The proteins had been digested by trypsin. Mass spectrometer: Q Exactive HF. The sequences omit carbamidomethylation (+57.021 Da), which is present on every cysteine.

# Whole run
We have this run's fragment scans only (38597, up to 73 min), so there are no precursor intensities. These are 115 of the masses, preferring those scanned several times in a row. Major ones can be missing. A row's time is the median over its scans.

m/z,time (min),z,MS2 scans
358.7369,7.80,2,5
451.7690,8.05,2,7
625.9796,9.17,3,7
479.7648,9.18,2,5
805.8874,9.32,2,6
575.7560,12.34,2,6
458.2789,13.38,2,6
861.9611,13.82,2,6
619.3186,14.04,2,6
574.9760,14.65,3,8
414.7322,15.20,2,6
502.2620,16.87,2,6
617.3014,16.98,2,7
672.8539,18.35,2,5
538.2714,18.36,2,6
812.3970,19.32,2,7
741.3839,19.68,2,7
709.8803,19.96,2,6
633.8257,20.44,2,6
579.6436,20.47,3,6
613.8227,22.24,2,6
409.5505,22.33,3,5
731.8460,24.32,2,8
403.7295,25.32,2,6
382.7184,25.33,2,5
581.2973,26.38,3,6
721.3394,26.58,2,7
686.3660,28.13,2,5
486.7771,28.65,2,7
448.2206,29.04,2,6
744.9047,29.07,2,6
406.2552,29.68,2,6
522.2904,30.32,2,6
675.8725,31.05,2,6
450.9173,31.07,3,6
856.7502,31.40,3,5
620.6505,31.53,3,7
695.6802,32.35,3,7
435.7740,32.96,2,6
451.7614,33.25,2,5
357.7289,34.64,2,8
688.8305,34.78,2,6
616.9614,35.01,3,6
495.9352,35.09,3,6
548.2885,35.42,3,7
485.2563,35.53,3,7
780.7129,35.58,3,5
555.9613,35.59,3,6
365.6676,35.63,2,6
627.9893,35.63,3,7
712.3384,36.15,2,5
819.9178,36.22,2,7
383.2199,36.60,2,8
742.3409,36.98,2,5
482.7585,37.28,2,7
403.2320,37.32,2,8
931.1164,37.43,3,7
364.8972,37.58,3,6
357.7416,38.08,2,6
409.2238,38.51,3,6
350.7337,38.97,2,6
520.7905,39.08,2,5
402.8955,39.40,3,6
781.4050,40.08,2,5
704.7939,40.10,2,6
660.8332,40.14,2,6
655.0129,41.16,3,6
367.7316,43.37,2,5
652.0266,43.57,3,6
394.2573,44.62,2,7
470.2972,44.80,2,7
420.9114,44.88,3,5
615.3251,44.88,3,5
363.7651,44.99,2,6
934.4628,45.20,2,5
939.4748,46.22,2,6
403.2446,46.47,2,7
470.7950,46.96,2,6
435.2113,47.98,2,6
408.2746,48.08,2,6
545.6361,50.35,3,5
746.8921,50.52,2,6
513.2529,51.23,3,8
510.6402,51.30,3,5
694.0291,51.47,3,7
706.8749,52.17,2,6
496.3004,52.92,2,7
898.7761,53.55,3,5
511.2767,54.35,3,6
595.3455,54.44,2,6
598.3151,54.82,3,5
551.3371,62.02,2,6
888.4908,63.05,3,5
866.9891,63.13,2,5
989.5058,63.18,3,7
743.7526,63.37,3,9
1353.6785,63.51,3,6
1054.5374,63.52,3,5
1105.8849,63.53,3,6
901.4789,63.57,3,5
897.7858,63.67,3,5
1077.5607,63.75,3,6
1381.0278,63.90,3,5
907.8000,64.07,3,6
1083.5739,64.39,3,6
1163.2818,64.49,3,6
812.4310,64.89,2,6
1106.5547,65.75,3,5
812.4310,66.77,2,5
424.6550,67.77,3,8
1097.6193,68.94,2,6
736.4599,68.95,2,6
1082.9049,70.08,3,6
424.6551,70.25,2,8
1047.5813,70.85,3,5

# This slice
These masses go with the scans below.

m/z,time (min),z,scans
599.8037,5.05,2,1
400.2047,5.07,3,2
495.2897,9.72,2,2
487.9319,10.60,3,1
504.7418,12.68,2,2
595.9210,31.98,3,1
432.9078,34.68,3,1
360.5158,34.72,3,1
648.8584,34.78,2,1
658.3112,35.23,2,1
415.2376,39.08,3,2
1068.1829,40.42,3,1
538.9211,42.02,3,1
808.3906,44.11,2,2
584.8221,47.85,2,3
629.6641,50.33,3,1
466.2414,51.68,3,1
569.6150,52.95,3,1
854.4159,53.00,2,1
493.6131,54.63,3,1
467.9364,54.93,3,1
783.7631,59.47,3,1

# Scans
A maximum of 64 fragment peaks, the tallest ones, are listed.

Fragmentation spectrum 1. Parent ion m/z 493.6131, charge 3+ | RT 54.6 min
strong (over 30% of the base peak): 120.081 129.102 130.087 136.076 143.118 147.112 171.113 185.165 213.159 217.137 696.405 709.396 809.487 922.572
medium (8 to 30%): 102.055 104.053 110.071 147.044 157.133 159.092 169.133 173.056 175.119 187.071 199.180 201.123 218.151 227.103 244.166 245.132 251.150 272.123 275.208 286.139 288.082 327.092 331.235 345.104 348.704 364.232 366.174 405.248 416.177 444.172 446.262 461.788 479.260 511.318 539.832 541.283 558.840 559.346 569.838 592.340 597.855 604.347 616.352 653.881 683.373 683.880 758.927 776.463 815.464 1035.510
Possible peptides:
1. LGDDGVLLHIDLAK (prob. 0.99)
Peak assignments: 110.071 (H immonium), 129.102 (y1-H2O), 130.087 (y1-NH3), 143.118 (a2), 147.112 (y1), 171.113 (b2), 201.123 (y2-NH3), 218.151 (y2), 272.123 (internal-DGV), 286.139 (b3), 288.082 (internal-GDD), 331.235 (y3), 345.104 (internal-GDDG), 348.704 (y6^2), 364.232 (internal-LLH), 366.174 (internal-HID), 405.248 (y7^2), 446.262 (y4), 461.788 (y8^2), 479.260 (internal-LHID), 511.318 (y9^2), 539.832 (y10^2), 559.346 (y5), 683.373 (y13^2), 683.880 (y13^2 13C), 696.405 (y6), 809.487 (y7), 922.572 (y8)

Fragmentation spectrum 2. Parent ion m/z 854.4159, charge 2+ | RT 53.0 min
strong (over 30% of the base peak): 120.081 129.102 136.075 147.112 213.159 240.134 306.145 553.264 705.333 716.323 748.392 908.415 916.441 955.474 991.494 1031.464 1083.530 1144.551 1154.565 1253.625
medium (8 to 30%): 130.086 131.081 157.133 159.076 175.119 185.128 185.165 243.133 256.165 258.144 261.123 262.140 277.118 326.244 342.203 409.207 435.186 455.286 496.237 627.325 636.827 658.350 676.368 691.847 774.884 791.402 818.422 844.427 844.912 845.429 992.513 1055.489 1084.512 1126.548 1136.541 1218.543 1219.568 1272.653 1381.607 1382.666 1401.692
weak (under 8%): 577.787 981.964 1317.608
Possible peptides:
1. SAFEKLDSIYGSFDK isolated at M+1 (prob. 0.99)
Peak assignments: 120.081 (F immonium), 129.102 (y1-H2O), 130.086 (y1-NH3), 131.081 (a2), 136.075 (Y immonium), 147.112 (y1), 159.076 (b2), 240.134 (internal-EK-H2O), 258.144 (internal-EK), 262.140 (y2), 277.118 (internal-FE), 306.145 (b3), 409.207 (y3), 435.186 (b4), 496.237 (y4), 553.264 (y5), 577.787 (b10^2), 636.827 (y11^2), 658.350 (b6-H2O), 676.368 (b6), 716.323 (y6), 774.884 (y13^2), 791.402 (b7), 844.912 (precursor-H2O^2), 916.441 (y8), 991.494 (b9), 1031.464 (y9), 1126.548 (y10-H2O), 1144.551 (y10), 1154.565 (b10), 1272.653 (y11), 1401.692 (y12)

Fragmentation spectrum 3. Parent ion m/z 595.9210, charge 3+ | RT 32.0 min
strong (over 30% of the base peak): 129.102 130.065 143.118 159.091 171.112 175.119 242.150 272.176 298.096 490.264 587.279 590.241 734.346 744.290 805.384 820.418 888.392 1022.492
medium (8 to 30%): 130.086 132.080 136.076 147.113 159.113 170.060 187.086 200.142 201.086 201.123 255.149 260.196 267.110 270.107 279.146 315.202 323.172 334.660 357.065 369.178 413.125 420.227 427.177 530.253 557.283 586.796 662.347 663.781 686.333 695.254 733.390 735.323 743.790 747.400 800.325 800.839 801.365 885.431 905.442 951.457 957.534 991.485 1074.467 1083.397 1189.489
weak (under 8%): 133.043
Possible peptides:
1. WICHDWSDEHCLK (prob. 0.99)
Peak assignments: 129.102 (y1-H2O), 130.086 (y1-NH3), 133.043 (C(cam) immonium), 147.113 (y1), 159.091 (W immonium), 260.196 (y2), 272.176 (a2), 279.146 (y4^2), 334.660 (y5-H2O^2), 413.125 (internal-CHD), 420.227 (y3), 557.283 (y4), 590.241 (precursor-NH3^3), 663.781 (y10^2), 686.333 (y5), 743.790 (y11^2), 744.290 (y11^2 13C), 800.325 (y12^2), 801.365 (y6), 888.392 (y7), 1074.467 (y8), 1189.489 (y9)
Likely co-fragmented peptide: AVAMSATDGLTR, 2+, precursor 596.80. Ions: 171.112 (b2), 175.119 (y1), 242.150 (b3), 662.347 (y6), 820.418 (y8), 951.457 (y9), 1022.492 (y10)

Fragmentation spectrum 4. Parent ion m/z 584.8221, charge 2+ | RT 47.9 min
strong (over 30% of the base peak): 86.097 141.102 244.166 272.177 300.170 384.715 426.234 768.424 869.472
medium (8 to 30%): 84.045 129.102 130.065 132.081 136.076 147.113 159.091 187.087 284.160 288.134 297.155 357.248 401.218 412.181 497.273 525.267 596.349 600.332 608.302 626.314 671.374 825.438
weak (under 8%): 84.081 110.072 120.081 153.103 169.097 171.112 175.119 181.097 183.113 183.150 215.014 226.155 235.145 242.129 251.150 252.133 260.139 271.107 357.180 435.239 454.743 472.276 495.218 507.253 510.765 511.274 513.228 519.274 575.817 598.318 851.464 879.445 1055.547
Possible peptides:
1. IWTPAQDLPK (prob. 0.99)
Peak assignments: 84.045 (Q-NH3 immonium), 84.081 (K-NH3 immonium), 86.097 (L/I immonium), 129.102 (y1-H2O), 141.102 (internal-PA-CO), 147.113 (y1), 159.091 (W immonium), 169.097 (internal-PA), 226.155 (y2-H2O), 244.166 (y2), 260.139 (internal-WT-CO), 272.177 (a2), 288.134 (internal-WT), 297.155 (internal-PAQ), 300.170 (b2), 357.248 (y3), 384.715 (y7^2), 401.218 (b3), 412.181 (internal-PAQD), 426.234 (y8-H2O^2), 435.239 (y8^2), 472.276 (y4), 519.274 (y9-H2O^2), 525.267 (internal-PAQDL), 575.817 (precursor-H2O^2), 600.332 (y5), 671.374 (y6), 768.424 (y7), 851.464 (y8-H2O), 869.472 (y8), 1055.547 (y9)

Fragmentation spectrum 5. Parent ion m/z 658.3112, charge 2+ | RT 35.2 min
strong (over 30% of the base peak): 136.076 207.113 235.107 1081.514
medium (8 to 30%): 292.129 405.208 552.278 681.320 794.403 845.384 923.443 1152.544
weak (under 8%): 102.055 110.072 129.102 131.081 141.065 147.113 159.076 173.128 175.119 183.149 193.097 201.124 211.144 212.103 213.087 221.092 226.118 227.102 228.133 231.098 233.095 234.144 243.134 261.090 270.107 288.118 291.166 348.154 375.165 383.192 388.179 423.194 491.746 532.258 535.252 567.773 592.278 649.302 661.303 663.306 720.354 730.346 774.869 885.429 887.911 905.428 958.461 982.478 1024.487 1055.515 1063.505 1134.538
Possible peptides: no confident match

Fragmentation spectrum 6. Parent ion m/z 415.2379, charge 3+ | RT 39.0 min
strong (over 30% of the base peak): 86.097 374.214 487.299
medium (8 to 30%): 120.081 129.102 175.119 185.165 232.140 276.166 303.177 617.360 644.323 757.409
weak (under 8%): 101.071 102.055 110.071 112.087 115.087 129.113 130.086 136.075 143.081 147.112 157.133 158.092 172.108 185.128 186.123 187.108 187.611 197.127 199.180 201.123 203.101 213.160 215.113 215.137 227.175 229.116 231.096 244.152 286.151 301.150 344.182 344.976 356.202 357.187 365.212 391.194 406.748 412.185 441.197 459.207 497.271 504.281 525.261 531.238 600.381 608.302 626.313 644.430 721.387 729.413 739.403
Possible peptides:
1. GKDITELIAAGR (prob. 0.50)
2. GKDLTELIAAGR (prob. 0.50)
I/L variants: identical fragment masses.
Peak assignments (top candidate): 86.097 (L/I immonium), 102.055 (E immonium), 112.087 (R-NH3 immonium), 115.087 (internal-AA-CO), 129.113 (R immonium), 143.081 (internal-AA), 157.133 (internal-IA-CO), 158.092 (y1-NH3), 175.119 (y1), 185.128 (internal-IA), 186.123 (b2), 187.611 (y4^2), 197.127 (internal-IT-H2O), 199.180 (internal-LI-CO), 201.123 (internal-DI-CO), 203.101 (internal-TE-CO), 215.113 (y2-NH3), 215.137 (internal-IT), 227.175 (internal-LI), 229.116 (internal-DI), 231.096 (internal-TE), 232.140 (y2), 244.152 (y5^2), 286.151 (y3-NH3), 301.150 (b3), 303.177 (y3), 344.182 (internal-ITE), 356.202 (y4-H2O), 357.187 (y4-NH3), 365.212 (y7^2), 374.214 (y4), 459.207 (internal-DITE), 487.299 (y5), 497.271 (b5-H2O), 600.381 (y6), 626.313 (b6-H2O), 644.323 (b6), 729.413 (a7), 739.403 (b7-H2O), 757.409 (b7)

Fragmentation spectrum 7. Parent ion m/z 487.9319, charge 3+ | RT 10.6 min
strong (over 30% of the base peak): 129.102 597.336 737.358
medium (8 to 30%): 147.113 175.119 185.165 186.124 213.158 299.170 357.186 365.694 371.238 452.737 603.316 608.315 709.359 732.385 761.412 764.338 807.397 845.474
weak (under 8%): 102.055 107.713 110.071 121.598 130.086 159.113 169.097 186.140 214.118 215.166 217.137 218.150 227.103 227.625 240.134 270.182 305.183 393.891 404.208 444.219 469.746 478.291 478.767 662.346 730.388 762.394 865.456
Possible peptides:
1. REAPPGEKPEPVR (prob. 0.99)
Peak assignments: 102.055 (E immonium), 175.119 (y1), 186.124 (y3^2), 227.625 (b4^2), 299.170 (y5^2), 357.186 (b3), 371.238 (y3), 597.336 (y5), 608.315 (b6), 709.359 (a7), 737.358 (b7), 865.456 (b8)

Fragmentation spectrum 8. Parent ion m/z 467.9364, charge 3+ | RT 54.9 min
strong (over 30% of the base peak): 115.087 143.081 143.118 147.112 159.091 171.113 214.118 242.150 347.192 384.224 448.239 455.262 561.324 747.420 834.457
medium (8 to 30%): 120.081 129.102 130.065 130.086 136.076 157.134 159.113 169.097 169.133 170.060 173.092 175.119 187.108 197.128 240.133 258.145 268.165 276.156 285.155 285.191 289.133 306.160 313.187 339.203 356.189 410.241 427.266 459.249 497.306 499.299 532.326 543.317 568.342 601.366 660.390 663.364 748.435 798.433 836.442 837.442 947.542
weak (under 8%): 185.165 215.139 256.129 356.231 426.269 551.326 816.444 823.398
Possible peptides:
1. AAAVAALSSVLTAEK (prob. 0.99)
Peak assignments: 115.087 (a2), 129.102 (y1-H2O), 130.086 (y1-NH3), 143.081 (b2), 143.118 (internal-AV-CO), 147.112 (y1), 159.113 (internal-SV-CO), 169.097 (internal-SV-H2O), 171.113 (internal-AV), 173.092 (internal-TA), 187.108 (internal-SV), 197.128 (internal-LT-H2O), 214.118 (b3), 215.139 (internal-LT), 242.150 (internal-AAV), 258.145 (y2-H2O), 276.156 (y2), 285.191 (a4), 313.187 (b4), 347.192 (y3), 356.231 (a5), 384.224 (b5), 427.266 (a6), 448.239 (y4), 455.262 (b6), 543.317 (y5-H2O), 561.324 (y5), 568.342 (b7), 660.390 (y6), 747.420 (y7), 816.444 (y8-H2O), 834.457 (y8), 947.542 (y9)

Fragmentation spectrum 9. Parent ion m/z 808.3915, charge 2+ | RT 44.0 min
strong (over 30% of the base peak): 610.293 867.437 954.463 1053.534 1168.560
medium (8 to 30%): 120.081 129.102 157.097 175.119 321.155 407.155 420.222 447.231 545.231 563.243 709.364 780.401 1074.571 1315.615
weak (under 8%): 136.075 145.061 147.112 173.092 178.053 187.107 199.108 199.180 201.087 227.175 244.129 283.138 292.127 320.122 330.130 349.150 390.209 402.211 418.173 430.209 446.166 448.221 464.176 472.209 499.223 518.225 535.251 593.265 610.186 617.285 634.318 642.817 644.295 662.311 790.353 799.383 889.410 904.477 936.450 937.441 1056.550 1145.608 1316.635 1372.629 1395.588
Possible peptides:
1. VGSGFDVSSAVYGSQR (prob. 0.99)
Peak assignments: 120.081 (F immonium), 129.102 (a2), 136.075 (Y immonium), 145.061 (internal-GS), 157.097 (b2), 175.119 (y1), 187.107 (internal-VS), 244.129 (b3), 283.138 (b4-H2O), 292.127 (internal-SGF), 320.122 (internal-GFD), 349.150 (internal-GSGF), 390.209 (y3), 407.155 (internal-SGFD), 420.222 (a5), 430.209 (b5-H2O), 447.231 (y4), 448.221 (b5), 535.251 (a6), 545.231 (b6-H2O), 563.243 (b6), 593.265 (y5-NH3), 610.293 (y5), 634.318 (a7), 644.295 (b7-H2O), 662.311 (b7), 709.364 (y6), 780.401 (y7), 799.383 (precursor-H2O^2), 867.437 (y8), 889.410 (b10-H2O), 936.450 (y9-H2O), 937.441 (y9-NH3), 954.463 (y9), 1053.534 (y10), 1168.560 (y11), 1315.615 (y12)

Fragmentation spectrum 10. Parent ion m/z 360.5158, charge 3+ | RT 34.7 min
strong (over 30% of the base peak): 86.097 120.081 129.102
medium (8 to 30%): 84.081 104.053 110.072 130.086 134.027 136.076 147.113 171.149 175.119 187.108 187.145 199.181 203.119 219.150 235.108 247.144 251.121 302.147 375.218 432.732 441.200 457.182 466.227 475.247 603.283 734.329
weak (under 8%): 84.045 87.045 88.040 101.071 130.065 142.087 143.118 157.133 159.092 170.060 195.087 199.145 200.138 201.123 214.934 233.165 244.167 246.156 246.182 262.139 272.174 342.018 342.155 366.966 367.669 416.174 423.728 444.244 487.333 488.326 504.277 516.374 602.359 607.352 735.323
Possible peptides:
1. VVFMHGFDK (prob. 0.95)
Peak assignments: 84.081 (K-NH3 immonium), 88.040 (D immonium), 104.053 (M immonium), 110.072 (H immonium), 120.081 (F immonium), 129.102 (y1-H2O), 130.086 (y1-NH3), 147.113 (y1), 171.149 (a2), 199.145 (b2), 262.139 (y2), 302.147 (y5^2), 342.155 (internal-HGF), 367.669 (y6^2), 416.174 (internal-FMH), 441.200 (y7^2), 457.182 (internal-HGFD), 466.227 (y4), 603.283 (y5), 734.329 (y6)

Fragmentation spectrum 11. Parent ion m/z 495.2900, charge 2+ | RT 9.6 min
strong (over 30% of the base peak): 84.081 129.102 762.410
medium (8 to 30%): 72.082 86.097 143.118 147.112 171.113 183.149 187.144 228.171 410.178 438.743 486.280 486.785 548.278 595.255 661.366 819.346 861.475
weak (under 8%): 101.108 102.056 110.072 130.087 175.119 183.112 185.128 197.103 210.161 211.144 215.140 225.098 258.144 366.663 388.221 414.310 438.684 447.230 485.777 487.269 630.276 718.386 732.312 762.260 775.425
Possible peptides:
1. KVTITGSQR (prob. 0.99)
Peak assignments: 72.082 (V immonium), 84.081 (K-NH3 immonium), 86.097 (L/I immonium), 101.108 (a1), 175.119 (y1), 210.161 (b2-H2O), 211.144 (b2-NH3), 228.171 (b2), 447.230 (y4), 486.280 (precursor-H2O^2), 486.785 (precursor-H2O^2 13C), 548.278 (y5), 661.366 (y6), 762.410 (y7), 861.475 (y8)

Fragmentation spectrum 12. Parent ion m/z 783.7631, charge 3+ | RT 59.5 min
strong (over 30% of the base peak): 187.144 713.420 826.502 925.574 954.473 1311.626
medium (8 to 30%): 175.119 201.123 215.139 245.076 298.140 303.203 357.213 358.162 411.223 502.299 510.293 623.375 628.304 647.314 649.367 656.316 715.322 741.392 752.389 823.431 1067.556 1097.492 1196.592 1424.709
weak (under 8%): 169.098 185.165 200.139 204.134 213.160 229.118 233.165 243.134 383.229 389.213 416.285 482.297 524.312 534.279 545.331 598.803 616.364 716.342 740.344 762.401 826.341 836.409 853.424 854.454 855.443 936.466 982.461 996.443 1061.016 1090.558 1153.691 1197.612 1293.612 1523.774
Possible peptides:
1. TLTAVHEAMLEDIVLPAEIVGK (prob. 0.99)
Peak assignments: 169.098 (internal-PA), 185.165 (internal-IV-CO), 187.144 (a2), 201.123 (internal-DI-CO), 204.134 (y2), 213.160 (internal-IV), 215.139 (b2), 229.118 (internal-DI), 243.134 (internal-LE), 245.076 (internal-ED), 298.140 (internal-PAE), 303.203 (y3), 357.213 (y7^2), 358.162 (internal-LED), 411.223 (internal-LPAE), 416.285 (y4), 510.293 (internal-PAEIV), 534.279 (b10^2), 545.331 (y5), 598.803 (b11^2), 616.364 (y6), 647.314 (b12-H2O^2), 656.316 (b12^2), 713.420 (y7), 752.389 (b7), 823.431 (b8), 826.502 (y8), 925.574 (y9), 936.466 (b9-H2O), 954.473 (b9), 1067.556 (b10), 1153.691 (y11), 1196.592 (b11), 1293.612 (b12-H2O), 1311.626 (b12), 1424.709 (b13), 1523.774 (b14)

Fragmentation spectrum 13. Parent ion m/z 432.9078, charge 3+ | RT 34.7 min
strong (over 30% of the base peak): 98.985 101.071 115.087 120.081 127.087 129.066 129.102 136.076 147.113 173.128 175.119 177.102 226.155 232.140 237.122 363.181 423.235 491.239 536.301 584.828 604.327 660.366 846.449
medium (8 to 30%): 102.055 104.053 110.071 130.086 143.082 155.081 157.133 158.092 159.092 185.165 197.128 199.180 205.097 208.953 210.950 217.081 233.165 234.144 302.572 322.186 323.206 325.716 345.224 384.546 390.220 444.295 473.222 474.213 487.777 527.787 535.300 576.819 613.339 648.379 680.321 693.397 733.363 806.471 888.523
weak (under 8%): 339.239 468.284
Possible peptides:
1. AGPPKLELQMGR (prob. 0.99)
Peak assignments: 101.071 (a2), 102.055 (E immonium), 104.053 (M immonium), 129.066 (b2), 158.092 (y1-NH3), 175.119 (y1), 232.140 (y2), 323.206 (internal-PPK), 339.239 (internal-PKL), 363.181 (y3), 390.220 (y10^3), 468.284 (internal-PKLE), 474.213 (y4-NH3), 487.777 (y8^2), 491.239 (y4), 527.787 (y9-NH3^2), 536.301 (y9^2), 584.828 (y10^2), 604.327 (y5), 613.339 (y11^2), 693.397 (b7), 733.363 (y6), 806.471 (b8), 846.449 (y7)

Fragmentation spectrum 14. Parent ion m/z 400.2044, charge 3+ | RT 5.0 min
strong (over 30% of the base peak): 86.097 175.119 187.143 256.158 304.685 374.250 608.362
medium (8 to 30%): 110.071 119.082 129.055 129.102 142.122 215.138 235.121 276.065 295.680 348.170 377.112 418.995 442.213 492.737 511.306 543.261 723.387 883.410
Possible peptides:
1. LTTCDPHAKR (prob. 0.99)
Peak assignments: 86.097 (L/I immonium), 110.071 (H immonium), 175.119 (y1), 187.143 (a2), 215.138 (b2), 235.121 (internal-PH), 256.158 (y4^2), 276.065 (internal-CD), 304.685 (y5^2), 374.250 (y3), 377.112 (internal-TCD), 442.213 (y7^2), 492.737 (y8^2), 511.306 (y4), 543.261 (y9^2), 608.362 (y5), 723.387 (y6)

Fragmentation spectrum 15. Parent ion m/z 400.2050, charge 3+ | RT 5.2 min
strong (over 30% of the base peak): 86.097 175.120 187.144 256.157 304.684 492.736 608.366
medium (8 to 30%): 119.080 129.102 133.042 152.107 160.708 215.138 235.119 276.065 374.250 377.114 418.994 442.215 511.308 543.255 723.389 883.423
The same precursor as scan 14 and at about the same time. The peaks in common include scan 14's y4, y4^2, y5, y5^2, y6, y7^2, y8^2 and y9^2.
Possible peptides:
1. LTTCDPHAKR (prob. 0.99)
Peak assignments: 86.097 (L/I immonium), 133.042 (C(cam) immonium), 175.120 (y1), 187.144 (a2), 215.138 (b2), 235.119 (internal-PH), 256.157 (y4^2), 276.065 (internal-CD), 304.684 (y5^2), 374.250 (y3), 377.114 (internal-TCD), 442.215 (y7^2), 492.736 (y8^2), 511.308 (y4), 543.255 (y9^2), 608.366 (y5), 723.389 (y6), 883.423 (y7)

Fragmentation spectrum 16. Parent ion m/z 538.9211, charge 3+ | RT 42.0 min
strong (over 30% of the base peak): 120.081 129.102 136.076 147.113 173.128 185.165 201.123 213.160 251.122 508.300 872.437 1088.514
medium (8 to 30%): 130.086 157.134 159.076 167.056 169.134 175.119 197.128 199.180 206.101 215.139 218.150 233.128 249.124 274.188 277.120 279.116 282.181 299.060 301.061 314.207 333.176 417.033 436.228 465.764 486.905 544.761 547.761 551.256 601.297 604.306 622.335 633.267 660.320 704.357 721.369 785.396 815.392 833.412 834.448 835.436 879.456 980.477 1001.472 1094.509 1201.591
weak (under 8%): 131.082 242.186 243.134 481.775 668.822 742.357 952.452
Possible peptides:
1. MFEINFENEKGEK (prob. 0.99)
Peak assignments: 120.081 (F immonium), 129.102 (y1-H2O), 130.086 (y1-NH3), 147.113 (y1), 251.122 (a2), 279.116 (b2), 333.176 (y3), 547.761 (y9^2), 604.306 (y10^2), 660.320 (y11-NH3^2), 668.822 (y11^2), 704.357 (y6), 742.357 (y12^2), 815.392 (y7-H2O), 833.412 (y7), 980.477 (y8), 1094.509 (y9)
Likely co-fragmented peptide: IVSLLSESYNPHVR, 3+, precursor 538.63. Ions: 175.119 (y1), 213.160 (b2), 274.188 (y2), 508.300 (y4), 872.437 (y7), 1088.514 (y9), 1201.591 (y10)

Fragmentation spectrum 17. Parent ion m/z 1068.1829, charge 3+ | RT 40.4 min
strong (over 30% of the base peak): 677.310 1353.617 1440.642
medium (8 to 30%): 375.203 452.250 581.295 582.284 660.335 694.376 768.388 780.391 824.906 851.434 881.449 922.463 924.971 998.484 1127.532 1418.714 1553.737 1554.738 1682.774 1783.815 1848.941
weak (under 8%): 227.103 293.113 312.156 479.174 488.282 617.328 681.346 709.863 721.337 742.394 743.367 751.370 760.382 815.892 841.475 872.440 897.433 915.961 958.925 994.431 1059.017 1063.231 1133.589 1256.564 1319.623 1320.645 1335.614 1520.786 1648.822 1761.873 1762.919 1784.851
Possible peptides:
1. IKENKEVYEGEVTELSPEETESVTGGYGK isolated at M+1 (prob. 0.99)
Peak assignments: 227.103 (internal-PE), 293.113 (internal-YE), 479.174 (internal-YEGE), 582.284 (y6), 660.335 (b11^2), 677.310 (y13^2), 681.346 (y7), 709.863 (b12^2), 751.370 (y8-NH3), 760.382 (b13^2), 768.388 (y8), 815.892 (b14-H2O^2), 824.906 (b14^2), 841.475 (b7), 872.440 (b15-H2O^2), 881.449 (b15^2), 897.433 (y9), 915.961 (b16-H2O^2), 924.971 (b16^2), 998.484 (y10), 1127.532 (y11), 1133.589 (b9), 1256.564 (y12), 1319.623 (b11), 1335.614 (y13-H2O), 1353.617 (y13), 1418.714 (b12), 1440.642 (y14), 1553.737 (y15), 1554.738 (y15 13C), 1648.822 (b14), 1682.774 (y16), 1761.873 (b15), 1783.815 (y17), 1848.941 (b16)

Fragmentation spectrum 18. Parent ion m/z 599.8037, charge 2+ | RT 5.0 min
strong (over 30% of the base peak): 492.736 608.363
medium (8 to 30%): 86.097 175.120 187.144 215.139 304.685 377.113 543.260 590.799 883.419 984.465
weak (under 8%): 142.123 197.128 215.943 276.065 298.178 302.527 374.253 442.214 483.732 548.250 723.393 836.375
Same neutral mass as scan 15, at another charge and at about the same time. Shared peaks include scan 15's y3, y5, y5^2, y6, y7, y7^2, y8^2 and y9^2.
Possible peptides:
1. LTTCDPHAKR (prob. 0.99)
Peak assignments: 86.097 (L/I immonium), 175.120 (y1), 187.144 (a2), 197.128 (b2-H2O), 215.139 (b2), 276.065 (internal-CD), 298.178 (b3-H2O), 304.685 (y5^2), 374.253 (y3), 377.113 (internal-TCD), 442.214 (y7^2), 483.732 (y8-H2O^2), 492.736 (y8^2), 543.260 (y9^2), 590.799 (precursor-H2O^2), 608.363 (y5), 723.393 (y6), 883.419 (y7), 984.465 (y8)

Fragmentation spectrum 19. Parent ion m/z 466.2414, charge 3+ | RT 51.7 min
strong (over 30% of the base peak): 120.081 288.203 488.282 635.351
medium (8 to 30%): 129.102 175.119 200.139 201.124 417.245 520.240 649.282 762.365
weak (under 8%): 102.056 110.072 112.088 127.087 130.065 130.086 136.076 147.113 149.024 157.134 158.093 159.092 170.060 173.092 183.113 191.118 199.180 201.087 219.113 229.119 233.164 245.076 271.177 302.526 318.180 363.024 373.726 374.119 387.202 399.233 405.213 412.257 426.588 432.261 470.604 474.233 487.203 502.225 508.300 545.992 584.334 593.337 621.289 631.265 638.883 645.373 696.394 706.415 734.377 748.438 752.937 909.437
Possible peptides:
1. EFEDKLFAEIR (prob. 0.99)
Peak assignments: 102.056 (a1), 112.088 (R-NH3 immonium), 120.081 (F immonium), 158.093 (y1-NH3), 173.092 (internal-AE-CO), 175.119 (y1), 191.118 (internal-FA-CO), 201.087 (internal-AE), 219.113 (internal-FA), 245.076 (internal-ED), 271.177 (y2-NH3), 288.203 (y2), 318.180 (y5^2), 399.233 (y3-H2O), 417.245 (y3), 488.282 (y4), 520.240 (internal-FEDK), 621.289 (a5), 635.351 (y5), 649.282 (b5), 734.377 (a6), 748.438 (y6), 762.365 (b6), 909.437 (b7)

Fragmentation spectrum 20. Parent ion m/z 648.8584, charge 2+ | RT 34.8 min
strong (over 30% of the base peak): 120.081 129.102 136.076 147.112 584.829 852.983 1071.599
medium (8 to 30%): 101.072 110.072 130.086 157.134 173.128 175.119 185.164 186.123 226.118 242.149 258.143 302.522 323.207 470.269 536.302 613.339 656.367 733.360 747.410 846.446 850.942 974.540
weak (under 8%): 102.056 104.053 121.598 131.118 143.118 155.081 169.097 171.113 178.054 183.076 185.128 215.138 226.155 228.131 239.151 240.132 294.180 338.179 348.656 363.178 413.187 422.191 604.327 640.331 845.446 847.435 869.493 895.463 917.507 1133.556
The same neutral mass as scan 13, in a different charge state and at about the same time. The peaks in common include scan 13's y1, y3, y5, y6, y7, y9^2, y10^2 and y11^2.
Possible peptides:
1. AGPPKLELQMGR (prob. 0.99)
Peak assignments: 101.072 (a2), 102.056 (E immonium), 104.053 (M immonium), 175.119 (y1), 226.118 (b3), 323.207 (internal-PPK), 363.178 (y3), 536.302 (y9^2), 584.829 (y10^2), 604.327 (y5), 613.339 (y11^2), 733.360 (y6), 846.446 (y7), 917.507 (b9-NH3), 974.540 (y8), 1071.599 (y9)

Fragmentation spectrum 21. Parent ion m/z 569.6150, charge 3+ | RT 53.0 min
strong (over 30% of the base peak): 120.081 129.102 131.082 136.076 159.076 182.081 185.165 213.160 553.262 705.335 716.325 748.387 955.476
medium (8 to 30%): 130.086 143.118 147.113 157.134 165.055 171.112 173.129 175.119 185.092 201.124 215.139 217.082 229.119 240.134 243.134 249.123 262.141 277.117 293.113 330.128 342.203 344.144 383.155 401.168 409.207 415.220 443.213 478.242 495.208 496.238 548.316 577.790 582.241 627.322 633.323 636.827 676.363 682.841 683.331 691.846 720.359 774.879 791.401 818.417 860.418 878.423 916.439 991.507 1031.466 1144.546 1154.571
Possible peptides:
1. SAFEKLDSIYGSFDK (prob. 0.99)
Peak assignments: 120.081 (F immonium), 129.102 (y1-H2O), 130.086 (y1-NH3), 131.082 (a2), 136.076 (Y immonium), 147.113 (y1), 159.076 (b2), 173.129 (internal-SI-CO), 201.124 (internal-SI), 229.119 (internal-LD), 249.123 (internal-FE-CO), 262.141 (y2), 277.117 (internal-FE), 409.207 (y3), 496.238 (y4), 553.262 (y5), 577.790 (b10^2), 636.827 (y11^2), 676.363 (b6), 716.325 (y6), 774.879 (y13^2), 860.418 (b8-H2O), 878.423 (b8), 916.439 (y8), 991.507 (b9), 1031.466 (y9), 1144.546 (y10), 1154.571 (b10)

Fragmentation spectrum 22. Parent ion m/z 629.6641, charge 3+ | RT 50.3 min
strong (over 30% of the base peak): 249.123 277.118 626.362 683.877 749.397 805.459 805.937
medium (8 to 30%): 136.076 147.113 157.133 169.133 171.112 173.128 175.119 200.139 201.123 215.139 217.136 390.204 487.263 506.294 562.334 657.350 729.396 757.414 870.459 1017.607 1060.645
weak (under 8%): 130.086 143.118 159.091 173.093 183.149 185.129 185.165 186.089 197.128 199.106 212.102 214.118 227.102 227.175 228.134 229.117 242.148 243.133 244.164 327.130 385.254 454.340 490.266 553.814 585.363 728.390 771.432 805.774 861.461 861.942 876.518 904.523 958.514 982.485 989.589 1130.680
Possible peptides:
1. FELMDGAPVRGESIPIR (prob. 0.99)
Peak assignments: 169.133 (internal-PV-CO), 173.128 (internal-SI-CO), 175.119 (y1), 197.128 (internal-PV), 201.123 (internal-SI), 215.139 (internal-EL-CO), 243.133 (internal-EL), 249.123 (a2), 277.118 (b2), 385.254 (y3), 390.204 (b3), 553.814 (y10-NH3^2), 562.334 (y10^2), 626.362 (y12^2), 683.877 (y13^2), 749.397 (y14^2), 771.432 (y7), 805.937 (y15^2), 861.461 (y16-H2O^2), 861.942 (y16-NH3^2), 870.459 (y16^2)

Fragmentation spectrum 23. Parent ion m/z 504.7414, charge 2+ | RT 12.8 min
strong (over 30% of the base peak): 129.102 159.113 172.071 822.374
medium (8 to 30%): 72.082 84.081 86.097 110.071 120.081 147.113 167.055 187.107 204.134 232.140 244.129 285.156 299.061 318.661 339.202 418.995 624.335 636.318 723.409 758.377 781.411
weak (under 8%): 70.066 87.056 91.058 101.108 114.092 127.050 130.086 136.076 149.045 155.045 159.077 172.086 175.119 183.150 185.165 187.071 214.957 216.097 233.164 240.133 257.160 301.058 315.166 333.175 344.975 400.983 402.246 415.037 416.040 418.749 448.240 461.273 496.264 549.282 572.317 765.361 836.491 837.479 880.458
Possible peptides:
1. SVGESM(ox)AVGR (prob. 0.99)
Peak assignments: 72.082 (V immonium), 159.113 (a2), 175.119 (y1), 187.107 (b2), 232.140 (y2), 244.129 (b3), 318.661 (y6^2), 402.246 (y4), 549.282 (y5), 572.317 (y6-CH4SO), 636.318 (y6), 758.377 (y8-CH4SO), 765.361 (y7), 822.374 (y8)

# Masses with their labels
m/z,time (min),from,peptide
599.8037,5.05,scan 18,LTTCDPHAKR
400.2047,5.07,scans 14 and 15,LTTCDPHAKR
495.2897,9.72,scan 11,KVTITGSQR
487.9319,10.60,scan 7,REAPPGEKPEPVR
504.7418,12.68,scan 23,SVGESM(ox)AVGR
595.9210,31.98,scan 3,WICHDWSDEHCLK
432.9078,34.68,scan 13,AGPPKLELQMGR
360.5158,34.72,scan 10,VVFMHGFDK
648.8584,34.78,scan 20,AGPPKLELQMGR
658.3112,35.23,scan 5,unlabelled
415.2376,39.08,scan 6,GKDITELIAAGR (I or L uncertain)
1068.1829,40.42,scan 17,IKENKEVYEGEVTELSPEETESVTGGYGK isolated at M+1
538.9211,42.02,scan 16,MFEINFENEKGEK
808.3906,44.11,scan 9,VGSGFDVSSAVYGSQR
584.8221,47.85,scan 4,IWTPAQDLPK
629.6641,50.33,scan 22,FELMDGAPVRGESIPIR
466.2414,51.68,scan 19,EFEDKLFAEIR
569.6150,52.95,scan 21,SAFEKLDSIYGSFDK
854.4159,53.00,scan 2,SAFEKLDSIYGSFDK isolated at M+1
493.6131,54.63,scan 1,LGDDGVLLHIDLAK
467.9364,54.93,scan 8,AAAVAALSSVLTAEK
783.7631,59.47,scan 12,TLTAVHEAMLEDIVLPAEIVGK